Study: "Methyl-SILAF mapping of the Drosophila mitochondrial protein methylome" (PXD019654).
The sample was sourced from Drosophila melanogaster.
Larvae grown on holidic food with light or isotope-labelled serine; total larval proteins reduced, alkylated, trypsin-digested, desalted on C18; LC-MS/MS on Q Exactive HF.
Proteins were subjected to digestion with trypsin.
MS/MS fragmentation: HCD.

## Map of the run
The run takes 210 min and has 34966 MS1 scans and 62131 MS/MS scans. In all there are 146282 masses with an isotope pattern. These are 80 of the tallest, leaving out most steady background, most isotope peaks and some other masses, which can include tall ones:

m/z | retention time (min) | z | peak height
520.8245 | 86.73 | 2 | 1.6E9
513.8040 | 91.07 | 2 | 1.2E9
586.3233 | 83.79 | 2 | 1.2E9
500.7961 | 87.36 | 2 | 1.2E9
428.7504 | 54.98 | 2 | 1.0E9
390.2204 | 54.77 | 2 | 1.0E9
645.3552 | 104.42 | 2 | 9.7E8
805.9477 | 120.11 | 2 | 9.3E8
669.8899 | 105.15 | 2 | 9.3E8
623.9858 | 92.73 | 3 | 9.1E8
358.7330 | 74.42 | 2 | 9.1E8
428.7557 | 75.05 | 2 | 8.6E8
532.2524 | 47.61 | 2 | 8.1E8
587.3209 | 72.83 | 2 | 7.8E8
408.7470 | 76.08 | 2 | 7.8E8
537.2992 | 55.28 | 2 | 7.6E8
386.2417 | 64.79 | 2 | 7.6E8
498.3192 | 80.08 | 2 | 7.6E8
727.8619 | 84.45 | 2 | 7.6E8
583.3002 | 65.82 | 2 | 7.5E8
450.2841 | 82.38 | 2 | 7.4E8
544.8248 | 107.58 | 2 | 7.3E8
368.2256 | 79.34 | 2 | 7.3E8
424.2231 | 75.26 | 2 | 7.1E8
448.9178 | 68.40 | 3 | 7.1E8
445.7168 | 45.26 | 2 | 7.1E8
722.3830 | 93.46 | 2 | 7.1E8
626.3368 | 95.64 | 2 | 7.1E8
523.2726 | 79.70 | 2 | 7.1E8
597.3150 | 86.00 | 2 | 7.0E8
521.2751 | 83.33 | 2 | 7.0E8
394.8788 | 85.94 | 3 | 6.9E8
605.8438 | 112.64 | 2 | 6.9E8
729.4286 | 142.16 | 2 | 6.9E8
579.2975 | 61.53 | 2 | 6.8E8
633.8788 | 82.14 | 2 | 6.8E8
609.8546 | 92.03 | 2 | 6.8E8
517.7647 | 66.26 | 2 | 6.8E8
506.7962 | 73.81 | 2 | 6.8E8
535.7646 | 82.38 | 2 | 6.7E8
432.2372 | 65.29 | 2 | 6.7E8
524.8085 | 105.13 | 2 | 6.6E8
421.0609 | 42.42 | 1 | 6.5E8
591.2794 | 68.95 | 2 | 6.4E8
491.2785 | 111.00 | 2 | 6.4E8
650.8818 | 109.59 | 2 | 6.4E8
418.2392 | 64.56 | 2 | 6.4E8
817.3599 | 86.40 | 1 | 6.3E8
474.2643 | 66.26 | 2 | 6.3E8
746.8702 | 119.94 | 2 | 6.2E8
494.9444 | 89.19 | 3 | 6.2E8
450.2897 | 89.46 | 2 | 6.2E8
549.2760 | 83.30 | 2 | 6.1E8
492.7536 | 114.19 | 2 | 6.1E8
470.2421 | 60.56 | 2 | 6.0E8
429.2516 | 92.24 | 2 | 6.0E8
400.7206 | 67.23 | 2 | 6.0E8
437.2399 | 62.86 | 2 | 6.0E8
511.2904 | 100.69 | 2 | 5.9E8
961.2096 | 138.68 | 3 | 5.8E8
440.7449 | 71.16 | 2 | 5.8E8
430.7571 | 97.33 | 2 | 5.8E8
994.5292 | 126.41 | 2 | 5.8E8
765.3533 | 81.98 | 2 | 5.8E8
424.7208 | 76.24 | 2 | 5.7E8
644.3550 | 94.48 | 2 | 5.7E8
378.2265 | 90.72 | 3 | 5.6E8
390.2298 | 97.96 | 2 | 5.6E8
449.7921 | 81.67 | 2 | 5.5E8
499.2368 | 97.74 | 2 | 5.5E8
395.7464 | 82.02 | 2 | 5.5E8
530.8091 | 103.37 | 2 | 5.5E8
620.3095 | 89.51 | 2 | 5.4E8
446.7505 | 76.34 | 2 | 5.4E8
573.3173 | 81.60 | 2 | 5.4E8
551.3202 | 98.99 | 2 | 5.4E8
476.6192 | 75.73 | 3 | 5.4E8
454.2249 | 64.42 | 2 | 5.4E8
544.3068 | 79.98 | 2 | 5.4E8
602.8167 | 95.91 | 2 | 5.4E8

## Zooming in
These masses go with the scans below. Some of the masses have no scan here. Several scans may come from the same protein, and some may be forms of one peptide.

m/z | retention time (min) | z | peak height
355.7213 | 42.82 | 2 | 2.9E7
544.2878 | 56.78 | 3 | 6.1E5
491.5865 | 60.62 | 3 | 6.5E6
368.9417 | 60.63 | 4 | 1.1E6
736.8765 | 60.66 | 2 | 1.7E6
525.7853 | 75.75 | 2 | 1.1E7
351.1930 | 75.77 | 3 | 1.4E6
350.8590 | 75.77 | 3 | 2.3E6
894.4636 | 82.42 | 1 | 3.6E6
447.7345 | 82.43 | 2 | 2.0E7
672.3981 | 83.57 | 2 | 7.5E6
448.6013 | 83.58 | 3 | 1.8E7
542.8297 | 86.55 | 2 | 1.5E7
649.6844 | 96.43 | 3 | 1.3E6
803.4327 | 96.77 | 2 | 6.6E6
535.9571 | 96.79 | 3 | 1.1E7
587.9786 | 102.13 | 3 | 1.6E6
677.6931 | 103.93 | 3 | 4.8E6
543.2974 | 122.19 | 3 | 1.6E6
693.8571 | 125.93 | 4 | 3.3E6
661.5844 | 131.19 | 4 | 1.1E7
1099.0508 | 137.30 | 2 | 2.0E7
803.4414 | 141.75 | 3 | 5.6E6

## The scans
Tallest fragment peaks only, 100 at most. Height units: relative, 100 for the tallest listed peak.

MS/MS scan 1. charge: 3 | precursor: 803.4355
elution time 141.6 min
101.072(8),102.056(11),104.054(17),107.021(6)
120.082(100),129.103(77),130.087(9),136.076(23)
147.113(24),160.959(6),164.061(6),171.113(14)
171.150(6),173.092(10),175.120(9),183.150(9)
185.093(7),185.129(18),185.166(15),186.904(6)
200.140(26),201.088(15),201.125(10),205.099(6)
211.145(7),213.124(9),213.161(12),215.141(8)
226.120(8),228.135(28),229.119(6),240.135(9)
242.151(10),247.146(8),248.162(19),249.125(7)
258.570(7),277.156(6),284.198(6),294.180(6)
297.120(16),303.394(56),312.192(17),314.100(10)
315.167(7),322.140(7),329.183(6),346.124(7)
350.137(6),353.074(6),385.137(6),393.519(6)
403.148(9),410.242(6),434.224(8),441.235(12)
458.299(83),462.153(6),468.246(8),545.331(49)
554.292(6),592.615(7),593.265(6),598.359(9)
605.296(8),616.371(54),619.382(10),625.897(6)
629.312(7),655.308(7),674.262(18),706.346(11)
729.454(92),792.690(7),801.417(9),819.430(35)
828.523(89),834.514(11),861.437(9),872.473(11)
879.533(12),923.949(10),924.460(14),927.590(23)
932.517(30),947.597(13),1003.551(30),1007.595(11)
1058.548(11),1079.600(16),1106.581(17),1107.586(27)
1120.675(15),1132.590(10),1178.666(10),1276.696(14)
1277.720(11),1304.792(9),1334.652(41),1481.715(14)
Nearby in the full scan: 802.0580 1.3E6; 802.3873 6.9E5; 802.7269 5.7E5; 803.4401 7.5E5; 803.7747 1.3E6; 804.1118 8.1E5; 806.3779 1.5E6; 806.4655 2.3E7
Putative peptide: KVDFDTLLAESDFVVIASPLTK
Assignment confidence: probable
Lower-ranked matches: none close
Peaks accounted for: [(147.113, "y1"), (248.162, "y2"), (458.299, "y4"), (545.331, "y5"), (616.371, "y6"), (729.454, "y7"), (828.523, "y8"), (927.590, "y9"), (605.296, "b5"), (706.346, "b6"), (819.430, "b7"), (932.517, "b8"), (1003.551, "b9"), (1132.590, "b10"), (1334.652, "b12"), (1481.715, "b13"), (129.103, "y1-H2O"), (130.087, "y1-NH3"), (598.359, "y6-H2O"), (211.145, "b2-NH3"), (801.417, "b7-H2O"), (173.092, "internal AE-CO"), (185.093, "internal SP"), (185.129, "internal LA"), (185.166, "internal VI-CO"), (201.088, "internal AE"), (213.161, "internal VI"), (215.141, "internal TL"), (247.146, "internal FV"), (284.198, "internal VIA"), (312.192, "internal PLT"), (350.137, "internal SDF"), (403.148, "internal AESD"), (102.056, "E immonium"), (120.082, "F immonium")]

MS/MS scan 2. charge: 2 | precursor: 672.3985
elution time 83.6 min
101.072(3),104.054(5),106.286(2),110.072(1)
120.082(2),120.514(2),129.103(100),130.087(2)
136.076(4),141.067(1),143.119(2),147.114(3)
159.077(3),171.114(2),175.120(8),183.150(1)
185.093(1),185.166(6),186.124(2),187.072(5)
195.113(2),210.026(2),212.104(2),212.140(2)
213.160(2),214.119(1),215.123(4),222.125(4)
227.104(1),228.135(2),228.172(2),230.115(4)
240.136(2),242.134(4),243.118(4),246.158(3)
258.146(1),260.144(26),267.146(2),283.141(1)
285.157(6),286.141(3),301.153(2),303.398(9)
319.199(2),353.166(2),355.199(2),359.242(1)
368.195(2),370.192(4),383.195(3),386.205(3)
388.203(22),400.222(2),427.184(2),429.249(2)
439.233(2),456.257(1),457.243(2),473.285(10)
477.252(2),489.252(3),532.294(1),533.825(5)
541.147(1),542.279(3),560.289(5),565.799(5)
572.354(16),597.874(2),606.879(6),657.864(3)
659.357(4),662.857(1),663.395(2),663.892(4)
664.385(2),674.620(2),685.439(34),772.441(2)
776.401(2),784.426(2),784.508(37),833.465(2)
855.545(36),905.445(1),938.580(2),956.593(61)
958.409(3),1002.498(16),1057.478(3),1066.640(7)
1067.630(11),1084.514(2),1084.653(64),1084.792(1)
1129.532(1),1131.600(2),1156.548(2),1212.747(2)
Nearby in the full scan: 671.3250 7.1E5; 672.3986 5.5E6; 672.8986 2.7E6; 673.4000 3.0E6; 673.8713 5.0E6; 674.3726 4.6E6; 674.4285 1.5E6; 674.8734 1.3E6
Putative peptide: MKQTAVLVNIAR
Assignment confidence: confident
Lower-ranked matches: none close
Peaks accounted for: [(175.120, "y1"), (246.158, "y2"), (359.242, "y3"), (473.285, "y4"), (572.354, "y5"), (685.439, "y6"), (784.508, "y7"), (855.545, "y8"), (956.593, "y9"), (1084.653, "y10"), (1212.747, "y11"), (606.879, "y11++"), (260.144, "b2"), (388.203, "b3"), (489.252, "b4"), (560.289, "b5"), (659.357, "b6"), (772.441, "b7"), (456.257, "y4-NH3"), (938.580, "y9-H2O"), (1066.640, "y10-H2O"), (1067.630, "y10-NH3"), (533.825, "y10-H2O++"), (597.874, "y11-H2O++"), (242.134, "b2-H2O"), (243.118, "b2-NH3"), (370.192, "b3-H2O"), (542.279, "b5-H2O"), (532.294, "a5"), (663.395, "precursor-H2O++"), (143.119, "internal AV-CO"), (171.114, "internal AV"), (185.166, "internal VL-CO"), (186.124, "internal VN-CO"), (212.104, "internal QT-H2O"), (213.160, "internal VL"), (214.119, "internal VN"), (228.135, "internal NI"), (230.115, "internal QT"), (283.141, "internal QTA-H2O"), (301.153, "internal QTA"), (400.222, "internal QTAV"), (429.249, "internal KQTA"), (101.072, "Q immonium"), (104.054, "M immonium"), (663.892, "precursor-H2O++ isotope")]

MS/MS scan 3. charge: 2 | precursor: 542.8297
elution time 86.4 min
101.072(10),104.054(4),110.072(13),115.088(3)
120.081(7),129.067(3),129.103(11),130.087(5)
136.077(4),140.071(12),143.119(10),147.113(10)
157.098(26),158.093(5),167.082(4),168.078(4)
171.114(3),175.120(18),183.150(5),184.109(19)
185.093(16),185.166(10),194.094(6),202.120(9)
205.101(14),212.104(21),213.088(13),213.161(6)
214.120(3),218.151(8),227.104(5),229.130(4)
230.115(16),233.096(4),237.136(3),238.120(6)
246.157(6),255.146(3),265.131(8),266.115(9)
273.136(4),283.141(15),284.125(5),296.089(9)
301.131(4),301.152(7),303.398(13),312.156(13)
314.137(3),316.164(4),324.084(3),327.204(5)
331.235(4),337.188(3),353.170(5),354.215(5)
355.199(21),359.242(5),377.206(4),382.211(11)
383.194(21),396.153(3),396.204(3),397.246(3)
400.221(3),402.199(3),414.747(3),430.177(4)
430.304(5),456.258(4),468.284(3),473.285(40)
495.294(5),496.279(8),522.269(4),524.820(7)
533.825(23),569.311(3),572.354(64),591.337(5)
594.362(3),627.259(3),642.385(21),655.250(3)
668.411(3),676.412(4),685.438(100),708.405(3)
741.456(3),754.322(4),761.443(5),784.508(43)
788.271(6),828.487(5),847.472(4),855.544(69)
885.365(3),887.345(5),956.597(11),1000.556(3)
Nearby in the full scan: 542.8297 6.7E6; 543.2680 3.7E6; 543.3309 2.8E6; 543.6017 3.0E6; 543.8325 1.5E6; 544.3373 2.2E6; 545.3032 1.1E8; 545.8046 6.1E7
Relative to scan 2, this peptide measures about 259.14 Da lighter. The peaks in common include that scan's y2, y3, y4, y5, y6, y7, y8 and y9. Moved by the same mass: that scan's b4 to 230.115 (b2 here), b5 to 301.152 (b3 here), b6 to 400.221 (b4 here).
Putative peptide: QTAVLVNIAR
Assignment confidence: confident
Lower-ranked matches: none close
Peaks accounted for: [(175.120, "y1"), (246.157, "y2"), (359.242, "y3"), (473.285, "y4"), (572.354, "y5"), (685.438, "y6"), (784.508, "y7"), (855.544, "y8"), (956.597, "y9"), (230.115, "b2"), (301.152, "b3"), (400.221, "b4"), (158.093, "y1-NH3"), (229.130, "y2-NH3"), (456.258, "y4-NH3"), (668.411, "y6-NH3"), (212.104, "b2-H2O"), (213.088, "b2-NH3"), (283.141, "b3-H2O"), (284.125, "b3-NH3"), (382.211, "b4-H2O"), (383.194, "b4-NH3"), (495.294, "b5-H2O"), (496.279, "b5-NH3"), (594.362, "b6-H2O"), (708.405, "b7-H2O"), (101.072, "a1"), (202.120, "a2"), (533.825, "precursor-H2O++"), (143.119, "internal AV-CO"), (171.114, "internal AV"), (185.166, "internal VL-CO"), (213.161, "internal VL"), (214.120, "internal VN"), (327.204, "internal LVN")]

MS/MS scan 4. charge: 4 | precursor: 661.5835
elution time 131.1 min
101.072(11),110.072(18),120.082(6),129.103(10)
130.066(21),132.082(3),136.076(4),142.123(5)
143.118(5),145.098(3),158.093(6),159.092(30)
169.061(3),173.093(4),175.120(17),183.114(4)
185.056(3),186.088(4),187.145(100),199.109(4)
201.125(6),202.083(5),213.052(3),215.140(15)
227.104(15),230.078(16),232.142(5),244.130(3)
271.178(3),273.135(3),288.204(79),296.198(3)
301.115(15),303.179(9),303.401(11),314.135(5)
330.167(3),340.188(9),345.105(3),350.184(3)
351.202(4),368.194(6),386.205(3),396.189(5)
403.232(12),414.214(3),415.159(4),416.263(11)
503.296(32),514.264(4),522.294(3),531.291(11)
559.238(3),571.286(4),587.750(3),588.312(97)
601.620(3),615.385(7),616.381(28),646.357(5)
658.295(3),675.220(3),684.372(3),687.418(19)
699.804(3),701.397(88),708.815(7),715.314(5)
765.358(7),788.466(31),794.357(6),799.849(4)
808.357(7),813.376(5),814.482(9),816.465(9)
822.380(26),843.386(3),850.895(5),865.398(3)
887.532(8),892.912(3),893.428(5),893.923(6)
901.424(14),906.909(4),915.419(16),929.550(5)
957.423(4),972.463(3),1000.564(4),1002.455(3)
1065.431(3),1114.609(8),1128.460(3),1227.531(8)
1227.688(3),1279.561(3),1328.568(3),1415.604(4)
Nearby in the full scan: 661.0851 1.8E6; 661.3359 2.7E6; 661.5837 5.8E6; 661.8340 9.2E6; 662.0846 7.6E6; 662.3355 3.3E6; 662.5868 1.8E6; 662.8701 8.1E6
Putative peptide: TIDNDKWENYHLNWLLGQDIR
Assignment confidence: confident
Lower-ranked matches: none close
Peaks accounted for: [(175.120, "y1"), (288.204, "y2"), (403.232, "y3"), (531.291, "y4"), (588.312, "y5"), (701.397, "y6"), (351.202, "y6++"), (814.482, "y7"), (1000.564, "y8"), (1114.609, "y9"), (1227.688, "y10"), (215.140, "b2"), (330.167, "b3"), (559.238, "b5"), (1002.455, "b8"), (1279.561, "b10"), (708.815, "b11++"), (765.358, "b12++"), (822.380, "b13++"), (915.419, "b14++"), (158.093, "y1-NH3"), (271.178, "y2-NH3"), (386.205, "y3-NH3"), (514.264, "y4-NH3"), (571.286, "y5-NH3"), (684.372, "y6-NH3"), (699.804, "b11-H2O++"), (813.376, "b13-H2O++"), (906.909, "b14-NH3++"), (187.145, "a2"), (186.088, "internal GQ"), (202.083, "internal DN-CO"), (230.078, "internal DN"), (244.130, "internal DK"), (301.115, "internal GQD"), (345.105, "internal DND"), (414.214, "internal YHL"), (101.072, "Q immonium"), (110.072, "H immonium"), (136.076, "Y immonium"), (159.092, "W immonium")]

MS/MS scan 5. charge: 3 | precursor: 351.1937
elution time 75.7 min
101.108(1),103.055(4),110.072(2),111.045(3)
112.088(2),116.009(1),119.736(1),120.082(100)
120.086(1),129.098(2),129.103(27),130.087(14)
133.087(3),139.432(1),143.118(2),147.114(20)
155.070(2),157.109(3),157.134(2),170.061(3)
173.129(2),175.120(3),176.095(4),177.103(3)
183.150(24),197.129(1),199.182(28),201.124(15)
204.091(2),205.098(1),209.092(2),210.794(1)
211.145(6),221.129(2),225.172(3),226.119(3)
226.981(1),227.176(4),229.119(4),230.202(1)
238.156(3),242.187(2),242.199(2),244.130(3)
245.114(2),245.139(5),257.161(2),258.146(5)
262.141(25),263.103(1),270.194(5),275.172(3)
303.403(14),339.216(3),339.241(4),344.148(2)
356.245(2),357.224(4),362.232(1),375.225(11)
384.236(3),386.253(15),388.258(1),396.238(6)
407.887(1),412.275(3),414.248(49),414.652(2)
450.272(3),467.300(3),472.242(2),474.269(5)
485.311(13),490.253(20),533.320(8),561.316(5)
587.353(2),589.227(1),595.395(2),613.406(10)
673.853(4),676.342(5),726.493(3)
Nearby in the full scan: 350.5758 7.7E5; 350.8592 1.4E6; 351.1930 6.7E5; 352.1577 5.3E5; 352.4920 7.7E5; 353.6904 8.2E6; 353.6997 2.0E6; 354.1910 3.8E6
Putative peptide: RLSGFDIDK as its M+1 isotope
Assignment confidence: confident
Lower-ranked matches: none close
Peaks accounted for: [(147.114, "y1"), (262.141, "y2"), (375.225, "y3"), (490.253, "y4"), (270.194, "b2"), (357.224, "b3"), (414.248, "b4"), (561.316, "b5"), (676.342, "b6"), (129.103, "y1-H2O"), (130.087, "y1-NH3"), (244.130, "y2-H2O"), (245.114, "y2-NH3"), (472.242, "y4-H2O"), (339.216, "b3-H2O"), (396.238, "b4-H2O"), (242.199, "a2"), (386.253, "a4"), (533.320, "a5"), (173.129, "internal LS-CO"), (177.103, "internal GF-CO"), (201.124, "internal LS"), (205.098, "internal GF"), (229.119, "internal DI"), (258.146, "internal LSG"), (263.103, "internal FD"), (344.148, "internal DID"), (101.108, "K immonium"), (112.088, "R-NH3 immonium"), (120.082, "F immonium")]

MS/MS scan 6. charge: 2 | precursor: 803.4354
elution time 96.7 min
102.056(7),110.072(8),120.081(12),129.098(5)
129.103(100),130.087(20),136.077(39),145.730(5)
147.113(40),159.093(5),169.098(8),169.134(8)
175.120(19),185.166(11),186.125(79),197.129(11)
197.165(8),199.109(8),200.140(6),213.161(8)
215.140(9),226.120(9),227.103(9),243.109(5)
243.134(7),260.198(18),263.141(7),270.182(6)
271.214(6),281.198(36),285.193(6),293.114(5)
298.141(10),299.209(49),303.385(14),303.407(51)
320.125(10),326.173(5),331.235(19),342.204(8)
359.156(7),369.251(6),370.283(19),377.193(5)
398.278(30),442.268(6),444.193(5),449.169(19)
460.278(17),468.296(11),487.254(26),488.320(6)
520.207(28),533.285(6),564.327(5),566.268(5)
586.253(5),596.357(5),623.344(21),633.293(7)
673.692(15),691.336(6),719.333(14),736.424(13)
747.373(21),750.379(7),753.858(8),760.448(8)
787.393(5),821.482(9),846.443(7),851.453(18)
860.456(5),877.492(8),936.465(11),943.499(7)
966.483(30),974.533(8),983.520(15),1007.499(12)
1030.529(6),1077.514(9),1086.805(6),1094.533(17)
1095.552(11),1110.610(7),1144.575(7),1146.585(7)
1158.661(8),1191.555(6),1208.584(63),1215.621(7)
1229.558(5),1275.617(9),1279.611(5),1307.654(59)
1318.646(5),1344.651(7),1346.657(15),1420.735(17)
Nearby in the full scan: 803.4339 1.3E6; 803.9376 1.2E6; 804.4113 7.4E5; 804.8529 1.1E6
Putative peptide: GKIVNQDDLYEALK
Assignment confidence: confident
Lower-ranked matches: none close
Peaks accounted for: [(147.113, "y1"), (260.198, "y2"), (331.235, "y3"), (460.278, "y4"), (623.344, "y5"), (736.424, "y6"), (851.453, "y7"), (966.483, "y8"), (1094.533, "y9"), (1208.584, "y10"), (1307.654, "y11"), (1420.735, "y12"), (186.125, "b2"), (299.209, "b3"), (398.278, "b4"), (983.520, "b9"), (1146.585, "b10"), (1275.617, "b11"), (1346.657, "b12"), (129.103, "y1-H2O"), (130.087, "y1-NH3"), (442.268, "y4-H2O"), (1077.514, "y9-NH3"), (1191.555, "y10-NH3"), (169.098, "b2-NH3"), (281.198, "b3-H2O"), (271.214, "a3"), (370.283, "a4"), (185.166, "internal IV-CO"), (213.161, "internal IV"), (243.109, "internal NQ"), (293.114, "internal YE"), (102.056, "E immonium"), (136.077, "Y immonium")]
Apparently also in the isolation window: VPEANSAWM[+15.9949]DTVIR [z=2] - y1 175.120, b2 197.129, b3 326.173, y4 488.320, y6 750.379, y7 936.465, y8 1007.499, y11 1279.611

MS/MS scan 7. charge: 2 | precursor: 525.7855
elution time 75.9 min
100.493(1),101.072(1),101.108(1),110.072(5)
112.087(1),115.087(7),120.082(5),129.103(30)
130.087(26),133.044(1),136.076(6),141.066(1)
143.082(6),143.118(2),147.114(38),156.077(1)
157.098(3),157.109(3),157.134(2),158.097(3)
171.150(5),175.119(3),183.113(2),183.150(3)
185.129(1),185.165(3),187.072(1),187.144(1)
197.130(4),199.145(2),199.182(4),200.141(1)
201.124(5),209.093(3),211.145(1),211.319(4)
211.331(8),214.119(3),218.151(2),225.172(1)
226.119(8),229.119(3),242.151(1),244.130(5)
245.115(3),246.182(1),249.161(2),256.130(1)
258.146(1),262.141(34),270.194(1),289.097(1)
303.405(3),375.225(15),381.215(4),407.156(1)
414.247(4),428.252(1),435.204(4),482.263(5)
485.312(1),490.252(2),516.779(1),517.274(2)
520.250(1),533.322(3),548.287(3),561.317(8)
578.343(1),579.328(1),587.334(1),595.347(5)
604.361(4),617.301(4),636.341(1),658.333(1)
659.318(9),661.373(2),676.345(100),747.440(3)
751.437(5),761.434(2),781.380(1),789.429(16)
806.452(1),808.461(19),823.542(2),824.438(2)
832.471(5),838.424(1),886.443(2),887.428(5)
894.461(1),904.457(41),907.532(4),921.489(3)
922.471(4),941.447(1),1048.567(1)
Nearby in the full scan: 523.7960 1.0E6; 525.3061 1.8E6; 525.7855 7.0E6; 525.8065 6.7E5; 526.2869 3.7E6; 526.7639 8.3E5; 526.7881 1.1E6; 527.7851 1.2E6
Putative peptide: RLSGFDIDK
Assignment confidence: confident
Lower-ranked matches: none close
Peaks accounted for: [(147.114, "y1"), (262.141, "y2"), (375.225, "y3"), (490.252, "y4"), (781.380, "y7"), (894.461, "y8"), (270.194, "b2"), (414.247, "b4"), (561.317, "b5"), (676.345, "b6"), (789.429, "b7"), (904.457, "b8"), (129.103, "y1-H2O"), (130.087, "y1-NH3"), (244.130, "y2-H2O"), (245.115, "y2-NH3"), (658.333, "b6-H2O"), (659.318, "b6-NH3"), (886.443, "b8-H2O"), (887.428, "b8-NH3"), (533.322, "a5"), (761.434, "a7"), (516.779, "precursor-H2O++"), (517.274, "precursor-NH3++"), (183.113, "internal LS-H2O"), (201.124, "internal LS"), (229.119, "internal DI"), (258.146, "internal LSG"), (407.156, "internal SGFD"), (101.108, "K immonium"), (112.087, "R-NH3 immonium"), (120.082, "F immonium")]

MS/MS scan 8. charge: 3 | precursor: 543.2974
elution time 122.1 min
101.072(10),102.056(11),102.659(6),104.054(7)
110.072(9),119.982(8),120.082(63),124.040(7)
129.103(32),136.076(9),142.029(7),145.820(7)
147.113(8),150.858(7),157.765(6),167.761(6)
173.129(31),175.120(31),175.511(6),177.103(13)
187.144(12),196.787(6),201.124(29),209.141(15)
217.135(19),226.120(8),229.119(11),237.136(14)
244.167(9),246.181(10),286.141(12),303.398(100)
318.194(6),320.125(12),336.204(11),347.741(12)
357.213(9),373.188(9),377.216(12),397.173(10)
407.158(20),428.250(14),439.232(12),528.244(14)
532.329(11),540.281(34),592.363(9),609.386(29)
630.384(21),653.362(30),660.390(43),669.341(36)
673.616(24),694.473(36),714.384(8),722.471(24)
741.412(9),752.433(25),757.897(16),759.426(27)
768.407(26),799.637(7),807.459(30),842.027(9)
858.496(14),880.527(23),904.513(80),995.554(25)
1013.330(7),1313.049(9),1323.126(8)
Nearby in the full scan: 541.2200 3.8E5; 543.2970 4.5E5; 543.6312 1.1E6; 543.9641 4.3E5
Putative peptide: LSGFDIDKVLYTTR
Assignment confidence: confident
Lower-ranked matches: none close
Peaks accounted for: [(175.120, "y1"), (377.216, "y3"), (540.281, "y4"), (653.362, "y5"), (752.433, "y6"), (880.527, "y7"), (995.554, "y8"), (714.384, "y12++"), (757.897, "y13++"), (201.124, "b2"), (173.129, "a2"), (320.125, "internal GFD"), (357.213, "internal IDK"), (407.158, "internal SGFD"), (120.082, "F immonium"), (136.076, "Y immonium")]
Apparently also in the isolation window: KRIPNIPFQMLLR [z=3] - y4 532.329, b5 609.386, y5 660.390, b6 722.471, y6 807.459, y7 904.513

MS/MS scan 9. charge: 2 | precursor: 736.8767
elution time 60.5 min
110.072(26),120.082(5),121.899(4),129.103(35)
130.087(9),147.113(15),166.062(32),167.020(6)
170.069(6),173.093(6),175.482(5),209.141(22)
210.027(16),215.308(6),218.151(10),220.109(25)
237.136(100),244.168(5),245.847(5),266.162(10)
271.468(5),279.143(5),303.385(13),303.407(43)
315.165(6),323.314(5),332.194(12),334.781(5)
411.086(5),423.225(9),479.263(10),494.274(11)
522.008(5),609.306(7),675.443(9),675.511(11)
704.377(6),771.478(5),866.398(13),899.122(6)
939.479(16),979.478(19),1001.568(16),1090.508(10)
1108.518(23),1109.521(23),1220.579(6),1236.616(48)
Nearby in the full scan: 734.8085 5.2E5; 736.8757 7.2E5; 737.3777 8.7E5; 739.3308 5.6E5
Putative peptide: VHKEIEEEFNAK
Assignment confidence: confident
Lower-ranked matches: none close
Peaks accounted for: [(147.113, "y1"), (218.151, "y2"), (332.194, "y3"), (479.263, "y4"), (866.398, "y7"), (979.478, "y8"), (1108.518, "y9"), (1236.616, "y10"), (237.136, "b2"), (494.274, "b4"), (129.103, "y1-H2O"), (130.087, "y1-NH3"), (315.165, "y3-NH3"), (1090.508, "y9-H2O"), (209.141, "a2"), (266.162, "internal HK"), (110.072, "H immonium"), (120.082, "F immonium"), (1109.521, "y9 isotope")]

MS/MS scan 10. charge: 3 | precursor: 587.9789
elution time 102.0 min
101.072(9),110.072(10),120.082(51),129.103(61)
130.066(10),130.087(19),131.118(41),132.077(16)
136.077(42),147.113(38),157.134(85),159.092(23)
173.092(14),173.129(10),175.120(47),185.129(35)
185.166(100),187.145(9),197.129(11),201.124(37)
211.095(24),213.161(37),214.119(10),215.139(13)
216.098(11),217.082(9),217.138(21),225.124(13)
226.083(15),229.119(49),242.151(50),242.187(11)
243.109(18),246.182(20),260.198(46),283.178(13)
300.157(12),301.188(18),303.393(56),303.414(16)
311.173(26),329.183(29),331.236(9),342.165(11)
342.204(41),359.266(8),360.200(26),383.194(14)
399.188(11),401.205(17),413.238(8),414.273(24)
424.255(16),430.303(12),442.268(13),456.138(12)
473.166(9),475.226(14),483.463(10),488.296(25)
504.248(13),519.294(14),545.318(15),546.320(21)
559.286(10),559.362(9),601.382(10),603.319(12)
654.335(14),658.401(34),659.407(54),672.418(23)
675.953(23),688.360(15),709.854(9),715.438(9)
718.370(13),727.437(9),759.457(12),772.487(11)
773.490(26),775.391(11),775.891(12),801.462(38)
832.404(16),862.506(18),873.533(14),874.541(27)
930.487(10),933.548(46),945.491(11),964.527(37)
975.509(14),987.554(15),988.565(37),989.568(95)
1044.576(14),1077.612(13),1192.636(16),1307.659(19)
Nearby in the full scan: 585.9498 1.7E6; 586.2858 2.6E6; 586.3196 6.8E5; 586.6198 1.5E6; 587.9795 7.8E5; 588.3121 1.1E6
Putative peptide: IVNQDDLYEALKANR
Assignment confidence: confident
Lower-ranked matches: none close
Peaks accounted for: [(175.120, "y1"), (360.200, "y3"), (488.296, "y4"), (601.382, "y5"), (672.418, "y6"), (801.462, "y7"), (964.527, "y8"), (1077.612, "y9"), (1192.636, "y10"), (1307.659, "y11"), (654.335, "y11++"), (718.370, "y12++"), (775.391, "y13++"), (213.161, "b2"), (709.854, "y12-NH3++"), (185.166, "a2"), (442.268, "internal EALK"), (473.166, "internal NQDD"), (101.072, "Q immonium"), (136.077, "Y immonium"), (775.891, "y13++ isotope")]

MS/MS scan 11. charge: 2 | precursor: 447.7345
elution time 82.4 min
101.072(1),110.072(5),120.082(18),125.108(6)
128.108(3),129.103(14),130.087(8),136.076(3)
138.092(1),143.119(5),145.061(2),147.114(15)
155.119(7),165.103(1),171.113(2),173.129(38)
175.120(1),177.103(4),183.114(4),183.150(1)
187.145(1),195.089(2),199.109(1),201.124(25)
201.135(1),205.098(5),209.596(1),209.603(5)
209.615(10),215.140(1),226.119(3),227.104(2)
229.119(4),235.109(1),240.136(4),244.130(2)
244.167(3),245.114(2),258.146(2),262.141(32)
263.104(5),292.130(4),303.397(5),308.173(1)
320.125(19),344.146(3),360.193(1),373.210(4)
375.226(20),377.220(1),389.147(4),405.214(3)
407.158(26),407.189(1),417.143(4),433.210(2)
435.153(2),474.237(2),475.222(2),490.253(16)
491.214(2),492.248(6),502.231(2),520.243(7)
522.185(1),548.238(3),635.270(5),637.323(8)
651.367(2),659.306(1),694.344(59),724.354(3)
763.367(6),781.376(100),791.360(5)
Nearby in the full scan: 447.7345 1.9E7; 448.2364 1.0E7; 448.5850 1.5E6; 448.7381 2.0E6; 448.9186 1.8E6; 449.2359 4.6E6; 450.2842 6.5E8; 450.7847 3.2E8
Compared with scan 7, this peptide measures about 156.10 Da lighter. Recurring here: scan 7's y1, y2, y3, y4 and y7. Shifted by that mass: scan 7's b4 to 258.146 (b3 here), b5 to 405.214 (b4 here), b6 to 520.243 (b5 here).
Putative peptide: LSGFDIDK
Assignment confidence: confident
Lower-ranked matches: none close
Peaks accounted for: [(147.114, "y1"), (262.141, "y2"), (375.226, "y3"), (490.253, "y4"), (637.323, "y5"), (694.344, "y6"), (781.376, "y7"), (201.124, "b2"), (258.146, "b3"), (405.214, "b4"), (520.243, "b5"), (129.103, "y1-H2O"), (130.087, "y1-NH3"), (244.130, "y2-H2O"), (245.114, "y2-NH3"), (763.367, "y7-H2O"), (183.114, "b2-H2O"), (240.136, "b3-H2O"), (502.231, "b5-H2O"), (173.129, "a2"), (377.220, "a4"), (492.248, "a5"), (145.061, "internal SG"), (177.103, "internal GF-CO"), (205.098, "internal GF"), (229.119, "internal DI"), (235.109, "internal FD-CO"), (263.104, "internal FD"), (292.130, "internal SGF"), (320.125, "internal GFD"), (344.146, "internal DID"), (407.158, "internal SGFD"), (433.210, "internal GFDI"), (491.214, "internal FDID"), (120.082, "F immonium")]

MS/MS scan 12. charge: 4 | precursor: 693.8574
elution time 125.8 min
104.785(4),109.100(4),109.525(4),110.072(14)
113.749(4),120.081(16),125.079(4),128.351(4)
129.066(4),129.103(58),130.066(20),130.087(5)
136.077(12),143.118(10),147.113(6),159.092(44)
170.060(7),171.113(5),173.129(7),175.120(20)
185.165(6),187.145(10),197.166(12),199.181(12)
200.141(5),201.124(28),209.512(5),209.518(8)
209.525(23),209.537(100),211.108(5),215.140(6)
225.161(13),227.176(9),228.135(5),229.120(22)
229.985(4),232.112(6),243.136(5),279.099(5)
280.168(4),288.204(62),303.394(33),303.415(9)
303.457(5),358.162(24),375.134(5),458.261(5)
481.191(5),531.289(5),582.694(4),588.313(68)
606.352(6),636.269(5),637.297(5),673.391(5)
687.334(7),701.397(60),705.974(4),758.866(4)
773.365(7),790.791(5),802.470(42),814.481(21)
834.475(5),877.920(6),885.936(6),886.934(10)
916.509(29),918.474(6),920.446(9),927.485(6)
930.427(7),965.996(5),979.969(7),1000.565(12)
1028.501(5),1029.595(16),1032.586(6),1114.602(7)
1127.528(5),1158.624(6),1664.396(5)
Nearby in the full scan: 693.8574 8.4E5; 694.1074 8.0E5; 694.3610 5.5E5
Putative peptide: KTIDNDKWENYHLNWLLGQDIR as its M+1 isotope
Assignment confidence: likely
Lower-ranked matches: KTIDNDKWEN[+0.9840]YHLNWLLGQDIR - unlikely
Peaks accounted for (first sequence): [(175.120, "y1"), (288.204, "y2"), (531.289, "y4"), (588.313, "y5"), (701.397, "y6"), (814.481, "y7"), (1000.565, "y8"), (1114.602, "y9"), (458.261, "b4"), (687.334, "b6"), (877.920, "b14-NH3++"), (110.072, "H immonium"), (136.077, "Y immonium"), (159.092, "W immonium")]

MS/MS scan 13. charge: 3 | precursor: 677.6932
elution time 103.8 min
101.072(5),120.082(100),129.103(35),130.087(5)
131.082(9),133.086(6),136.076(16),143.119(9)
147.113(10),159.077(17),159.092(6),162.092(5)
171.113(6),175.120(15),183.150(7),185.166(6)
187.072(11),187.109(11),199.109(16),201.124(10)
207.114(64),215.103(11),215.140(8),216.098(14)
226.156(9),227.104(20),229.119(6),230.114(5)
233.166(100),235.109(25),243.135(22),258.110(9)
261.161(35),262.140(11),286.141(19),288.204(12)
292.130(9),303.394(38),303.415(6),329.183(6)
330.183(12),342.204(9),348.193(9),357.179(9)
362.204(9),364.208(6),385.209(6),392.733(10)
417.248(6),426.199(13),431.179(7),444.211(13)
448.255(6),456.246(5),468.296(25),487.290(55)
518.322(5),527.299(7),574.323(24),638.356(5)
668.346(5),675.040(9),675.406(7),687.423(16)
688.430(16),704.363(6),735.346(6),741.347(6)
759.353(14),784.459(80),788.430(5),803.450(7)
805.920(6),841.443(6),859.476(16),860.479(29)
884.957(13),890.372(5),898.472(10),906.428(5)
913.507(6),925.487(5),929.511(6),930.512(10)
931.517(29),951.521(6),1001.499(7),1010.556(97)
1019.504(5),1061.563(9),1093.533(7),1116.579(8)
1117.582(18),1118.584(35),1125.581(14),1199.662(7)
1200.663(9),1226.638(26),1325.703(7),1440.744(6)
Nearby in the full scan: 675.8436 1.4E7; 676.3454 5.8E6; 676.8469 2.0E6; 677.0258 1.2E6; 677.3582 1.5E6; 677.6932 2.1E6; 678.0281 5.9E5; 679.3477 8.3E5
Putative peptide: IFSAGLDVTDPEPLSPKDK as its M+2 isotope
Assignment confidence: confident
Lower-ranked matches: none close
Peaks accounted for: [(147.113, "y1"), (262.140, "y2"), (487.290, "y4"), (574.323, "y5"), (784.459, "y7"), (392.733, "y7++"), (913.507, "y8"), (1010.556, "y9"), (1125.581, "y10"), (1226.638, "y11"), (1325.703, "y12"), (1440.744, "y13"), (805.920, "y15++"), (841.443, "y16++"), (884.957, "y17++"), (261.161, "b2"), (348.193, "b3"), (704.363, "b7"), (1019.504, "b10"), (129.103, "y1-H2O"), (130.087, "y1-NH3"), (187.109, "y3-NH3++"), (448.255, "y8-H2O++"), (330.183, "b3-H2O"), (1001.499, "b10-H2O"), (233.166, "a2"), (131.082, "internal SA-CO"), (143.119, "internal GL-CO"), (159.077, "internal SA"), (171.113, "internal GL"), (199.109, "internal PE-CO"), (201.124, "internal VT"), (207.114, "internal FS-CO"), (215.103, "internal DV"), (216.098, "internal SAG"), (226.156, "internal PK"), (227.104, "internal PE"), (229.119, "internal LD"), (235.109, "internal FS"), (286.141, "internal GLD"), (329.183, "internal SAGL"), (357.179, "internal AGLD"), (385.209, "internal GLDV"), (431.179, "internal DVTD"), (638.356, "internal PLSPKD"), (120.082, "F immonium")]

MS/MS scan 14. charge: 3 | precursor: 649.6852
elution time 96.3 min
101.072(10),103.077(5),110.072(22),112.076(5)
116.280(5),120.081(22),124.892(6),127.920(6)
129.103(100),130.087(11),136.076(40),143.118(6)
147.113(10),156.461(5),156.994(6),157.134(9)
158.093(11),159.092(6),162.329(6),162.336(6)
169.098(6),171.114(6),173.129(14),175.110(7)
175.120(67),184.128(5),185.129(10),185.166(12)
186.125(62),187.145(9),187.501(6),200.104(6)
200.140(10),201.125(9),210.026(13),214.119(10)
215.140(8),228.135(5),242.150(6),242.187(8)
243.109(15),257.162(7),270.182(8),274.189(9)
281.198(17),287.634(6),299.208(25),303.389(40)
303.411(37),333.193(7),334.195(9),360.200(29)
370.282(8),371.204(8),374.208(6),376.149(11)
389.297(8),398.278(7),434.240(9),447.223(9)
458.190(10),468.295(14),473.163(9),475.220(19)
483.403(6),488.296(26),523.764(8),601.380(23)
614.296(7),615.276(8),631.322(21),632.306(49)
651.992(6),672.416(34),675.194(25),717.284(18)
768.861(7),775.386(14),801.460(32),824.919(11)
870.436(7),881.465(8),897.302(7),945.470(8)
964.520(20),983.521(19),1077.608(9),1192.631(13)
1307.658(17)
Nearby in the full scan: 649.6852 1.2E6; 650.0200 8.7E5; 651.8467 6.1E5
Compared with scan 10, the neutral mass is about 185.12 Da heavier. The peaks in common include that scan's y5, y6, y7, y8, y9, y10, y11 and y13++. Shifted by that mass: that scan's b2 to 398.278 (b4 here).
Putative peptide: GKIVNQDDLYEALKANR
Assignment confidence: confident
Lower-ranked matches: none close
Peaks accounted for: [(175.120, "y1"), (360.200, "y3"), (488.296, "y4"), (601.380, "y5"), (672.416, "y6"), (801.460, "y7"), (964.520, "y8"), (1077.608, "y9"), (1192.631, "y10"), (1307.658, "y11"), (775.386, "y13++"), (824.919, "y14++"), (881.465, "y15++"), (186.125, "b2"), (299.208, "b3"), (398.278, "b4"), (870.436, "b8"), (983.521, "b9"), (158.093, "y1-NH3"), (169.098, "b2-NH3"), (281.198, "b3-H2O"), (370.282, "a4"), (473.163, "internal NQDD"), (101.072, "Q immonium"), (136.076, "Y immonium")]

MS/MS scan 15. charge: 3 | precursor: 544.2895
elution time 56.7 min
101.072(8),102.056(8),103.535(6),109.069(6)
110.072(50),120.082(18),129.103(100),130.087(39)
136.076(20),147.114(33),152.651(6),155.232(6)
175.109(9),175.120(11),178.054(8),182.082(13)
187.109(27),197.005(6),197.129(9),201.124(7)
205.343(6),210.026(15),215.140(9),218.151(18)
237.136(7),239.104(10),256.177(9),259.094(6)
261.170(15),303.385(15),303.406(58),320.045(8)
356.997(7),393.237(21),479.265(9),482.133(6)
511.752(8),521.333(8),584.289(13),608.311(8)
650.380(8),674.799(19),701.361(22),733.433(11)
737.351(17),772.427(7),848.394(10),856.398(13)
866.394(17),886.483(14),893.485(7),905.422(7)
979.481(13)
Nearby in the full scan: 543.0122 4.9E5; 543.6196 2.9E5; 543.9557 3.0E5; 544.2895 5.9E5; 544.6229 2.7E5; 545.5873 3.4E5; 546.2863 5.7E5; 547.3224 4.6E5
Putative peptide: RVHKEIEEEFNAK as its M+2 isotope
Assignment confidence: confident
Lower-ranked matches: none close
Peaks accounted for: [(147.114, "y1"), (218.151, "y2"), (479.265, "y4"), (608.311, "y5"), (737.351, "y6"), (866.394, "y7"), (979.481, "y8"), (256.177, "b2"), (393.237, "b3"), (521.333, "b4"), (261.170, "b4++"), (650.380, "b5"), (129.103, "y1-H2O"), (130.087, "y1-NH3"), (201.124, "y2-NH3"), (848.394, "y7-H2O"), (102.056, "E immonium"), (110.072, "H immonium"), (120.082, "F immonium")]

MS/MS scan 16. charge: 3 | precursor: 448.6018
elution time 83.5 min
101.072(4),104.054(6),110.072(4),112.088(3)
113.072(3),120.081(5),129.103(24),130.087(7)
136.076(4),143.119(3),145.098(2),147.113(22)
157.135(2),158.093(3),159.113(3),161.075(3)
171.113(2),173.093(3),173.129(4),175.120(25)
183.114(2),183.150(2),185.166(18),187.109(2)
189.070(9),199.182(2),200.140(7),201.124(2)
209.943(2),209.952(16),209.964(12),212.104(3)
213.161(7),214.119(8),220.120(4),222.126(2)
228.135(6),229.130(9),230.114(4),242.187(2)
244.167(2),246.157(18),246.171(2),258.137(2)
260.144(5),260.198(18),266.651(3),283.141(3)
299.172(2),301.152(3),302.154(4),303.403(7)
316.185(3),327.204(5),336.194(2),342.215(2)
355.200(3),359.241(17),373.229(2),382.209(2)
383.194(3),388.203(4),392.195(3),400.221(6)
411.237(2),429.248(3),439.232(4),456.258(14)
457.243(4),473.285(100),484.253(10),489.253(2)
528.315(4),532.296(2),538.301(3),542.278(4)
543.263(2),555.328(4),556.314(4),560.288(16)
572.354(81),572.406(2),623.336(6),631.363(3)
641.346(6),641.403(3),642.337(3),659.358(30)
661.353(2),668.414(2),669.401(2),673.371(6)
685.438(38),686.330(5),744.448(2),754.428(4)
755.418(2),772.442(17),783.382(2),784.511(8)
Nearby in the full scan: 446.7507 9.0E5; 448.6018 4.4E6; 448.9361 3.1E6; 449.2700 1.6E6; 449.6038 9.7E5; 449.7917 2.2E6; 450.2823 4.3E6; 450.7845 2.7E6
The same neutral mass as scan 2, at another charge and at about the same time. Shared peaks include that scan's b7, y1, y2, y3, y4, y5, y6 and y7.
Putative peptide: MKQTAVLVNIAR
Assignment confidence: probable
Lower-ranked matches: none close
Peaks accounted for: [(175.120, "y1"), (246.157, "y2"), (359.241, "y3"), (473.285, "y4"), (572.354, "y5"), (685.438, "y6"), (784.511, "y7"), (260.144, "b2"), (388.203, "b3"), (489.253, "b4"), (560.288, "b5"), (659.358, "b6"), (772.442, "b7"), (158.093, "y1-NH3"), (229.130, "y2-NH3"), (342.215, "y3-NH3"), (456.258, "y4-NH3"), (555.328, "y5-NH3"), (668.414, "y6-NH3"), (542.278, "b5-H2O"), (543.263, "b5-NH3"), (641.346, "b6-H2O"), (642.337, "b6-NH3"), (754.428, "b7-H2O"), (755.418, "b7-NH3"), (532.296, "a5"), (631.363, "a6"), (744.448, "a7"), (143.119, "internal AV-CO"), (145.098, "internal TA-CO"), (171.113, "internal AV"), (173.093, "internal TA"), (185.166, "internal VL-CO"), (200.140, "internal NI-CO"), (212.104, "internal QT-H2O"), (213.161, "internal VL"), (214.119, "internal VN"), (228.135, "internal NI"), (230.114, "internal QT"), (283.141, "internal QTA-H2O"), (299.172, "internal NIA"), (301.152, "internal QTA"), (327.204, "internal LVN"), (400.221, "internal QTAV"), (429.248, "internal KQTA"), (101.072, "Q immonium"), (104.054, "M immonium"), (112.088, "R-NH3 immonium")]

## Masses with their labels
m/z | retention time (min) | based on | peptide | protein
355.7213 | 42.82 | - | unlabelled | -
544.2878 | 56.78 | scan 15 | RVHKEIEEEFNAK as its M+2 isotope | Glyoxylate reductase/hydroxypyruvate reductase (C6TP73)
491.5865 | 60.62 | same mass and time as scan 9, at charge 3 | VHKEIEEEFNAK | Glyoxylate reductase/hydroxypyruvate reductase (C6TP73)
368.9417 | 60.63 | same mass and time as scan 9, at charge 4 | VHKEIEEEFNAK | Glyoxylate reductase/hydroxypyruvate reductase (C6TP73)
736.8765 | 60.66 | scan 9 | VHKEIEEEFNAK | Glyoxylate reductase/hydroxypyruvate reductase (C6TP73)
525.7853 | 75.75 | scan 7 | RLSGFDIDK | Glyoxylate reductase/hydroxypyruvate reductase (C6TP73)
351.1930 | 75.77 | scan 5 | RLSGFDIDK as its M+1 isotope | Glyoxylate reductase/hydroxypyruvate reductase (C6TP73)
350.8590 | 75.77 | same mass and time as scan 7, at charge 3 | RLSGFDIDK | Glyoxylate reductase/hydroxypyruvate reductase (C6TP73)
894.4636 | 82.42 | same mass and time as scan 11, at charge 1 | LSGFDIDK | Glyoxylate reductase/hydroxypyruvate reductase (C6TP73)
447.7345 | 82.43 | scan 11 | LSGFDIDK | Glyoxylate reductase/hydroxypyruvate reductase (C6TP73)
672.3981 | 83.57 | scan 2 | MKQTAVLVNIAR | Glyoxylate reductase/hydroxypyruvate reductase (C6TP73)
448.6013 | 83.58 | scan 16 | MKQTAVLVNIAR | Glyoxylate reductase/hydroxypyruvate reductase (C6TP73)
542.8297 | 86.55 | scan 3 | QTAVLVNIAR | Glyoxylate reductase/hydroxypyruvate reductase (C6TP73)
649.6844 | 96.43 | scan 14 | GKIVNQDDLYEALKANR | Glyoxylate reductase/hydroxypyruvate reductase (C6TP73)
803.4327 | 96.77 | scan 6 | GKIVNQDDLYEALK | Glyoxylate reductase/hydroxypyruvate reductase (C6TP73)
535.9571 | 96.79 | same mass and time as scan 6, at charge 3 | GKIVNQDDLYEALK | Glyoxylate reductase/hydroxypyruvate reductase (C6TP73)
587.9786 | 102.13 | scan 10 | IVNQDDLYEALKANR | Glyoxylate reductase/hydroxypyruvate reductase (C6TP73)
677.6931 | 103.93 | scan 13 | IFSAGLDVTDPEPLSPKDK as its M+2 isotope | Glyoxylate reductase/hydroxypyruvate reductase (C6TP73)
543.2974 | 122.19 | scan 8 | LSGFDIDKVLYTTR | Glyoxylate reductase/hydroxypyruvate reductase (C6TP73)
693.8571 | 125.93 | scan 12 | KTIDNDKWENYHLNWLLGQDIR as its M+1 isotope (uncertain) | Glyoxylate reductase/hydroxypyruvate reductase (C6TP73)
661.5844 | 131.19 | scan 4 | TIDNDKWENYHLNWLLGQDIR | Glyoxylate reductase/hydroxypyruvate reductase (C6TP73)
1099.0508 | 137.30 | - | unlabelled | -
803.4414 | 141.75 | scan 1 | KVDFDTLLAESDFVVIASPLTK | Glyoxylate reductase/hydroxypyruvate reductase (C6TP73)

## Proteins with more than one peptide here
- Scans 1, 2, 3, 4, 5, 6, 7, 8, 9, 10, 11, 12, 13, 14, 15 and 16: 14 peptides of Glyoxylate reductase/hydroxypyruvate reductase (CG9331-RA, C6TP73). These scans cover residues 174-195, 214-228, 230-264 and 278-325 of its 371 residues.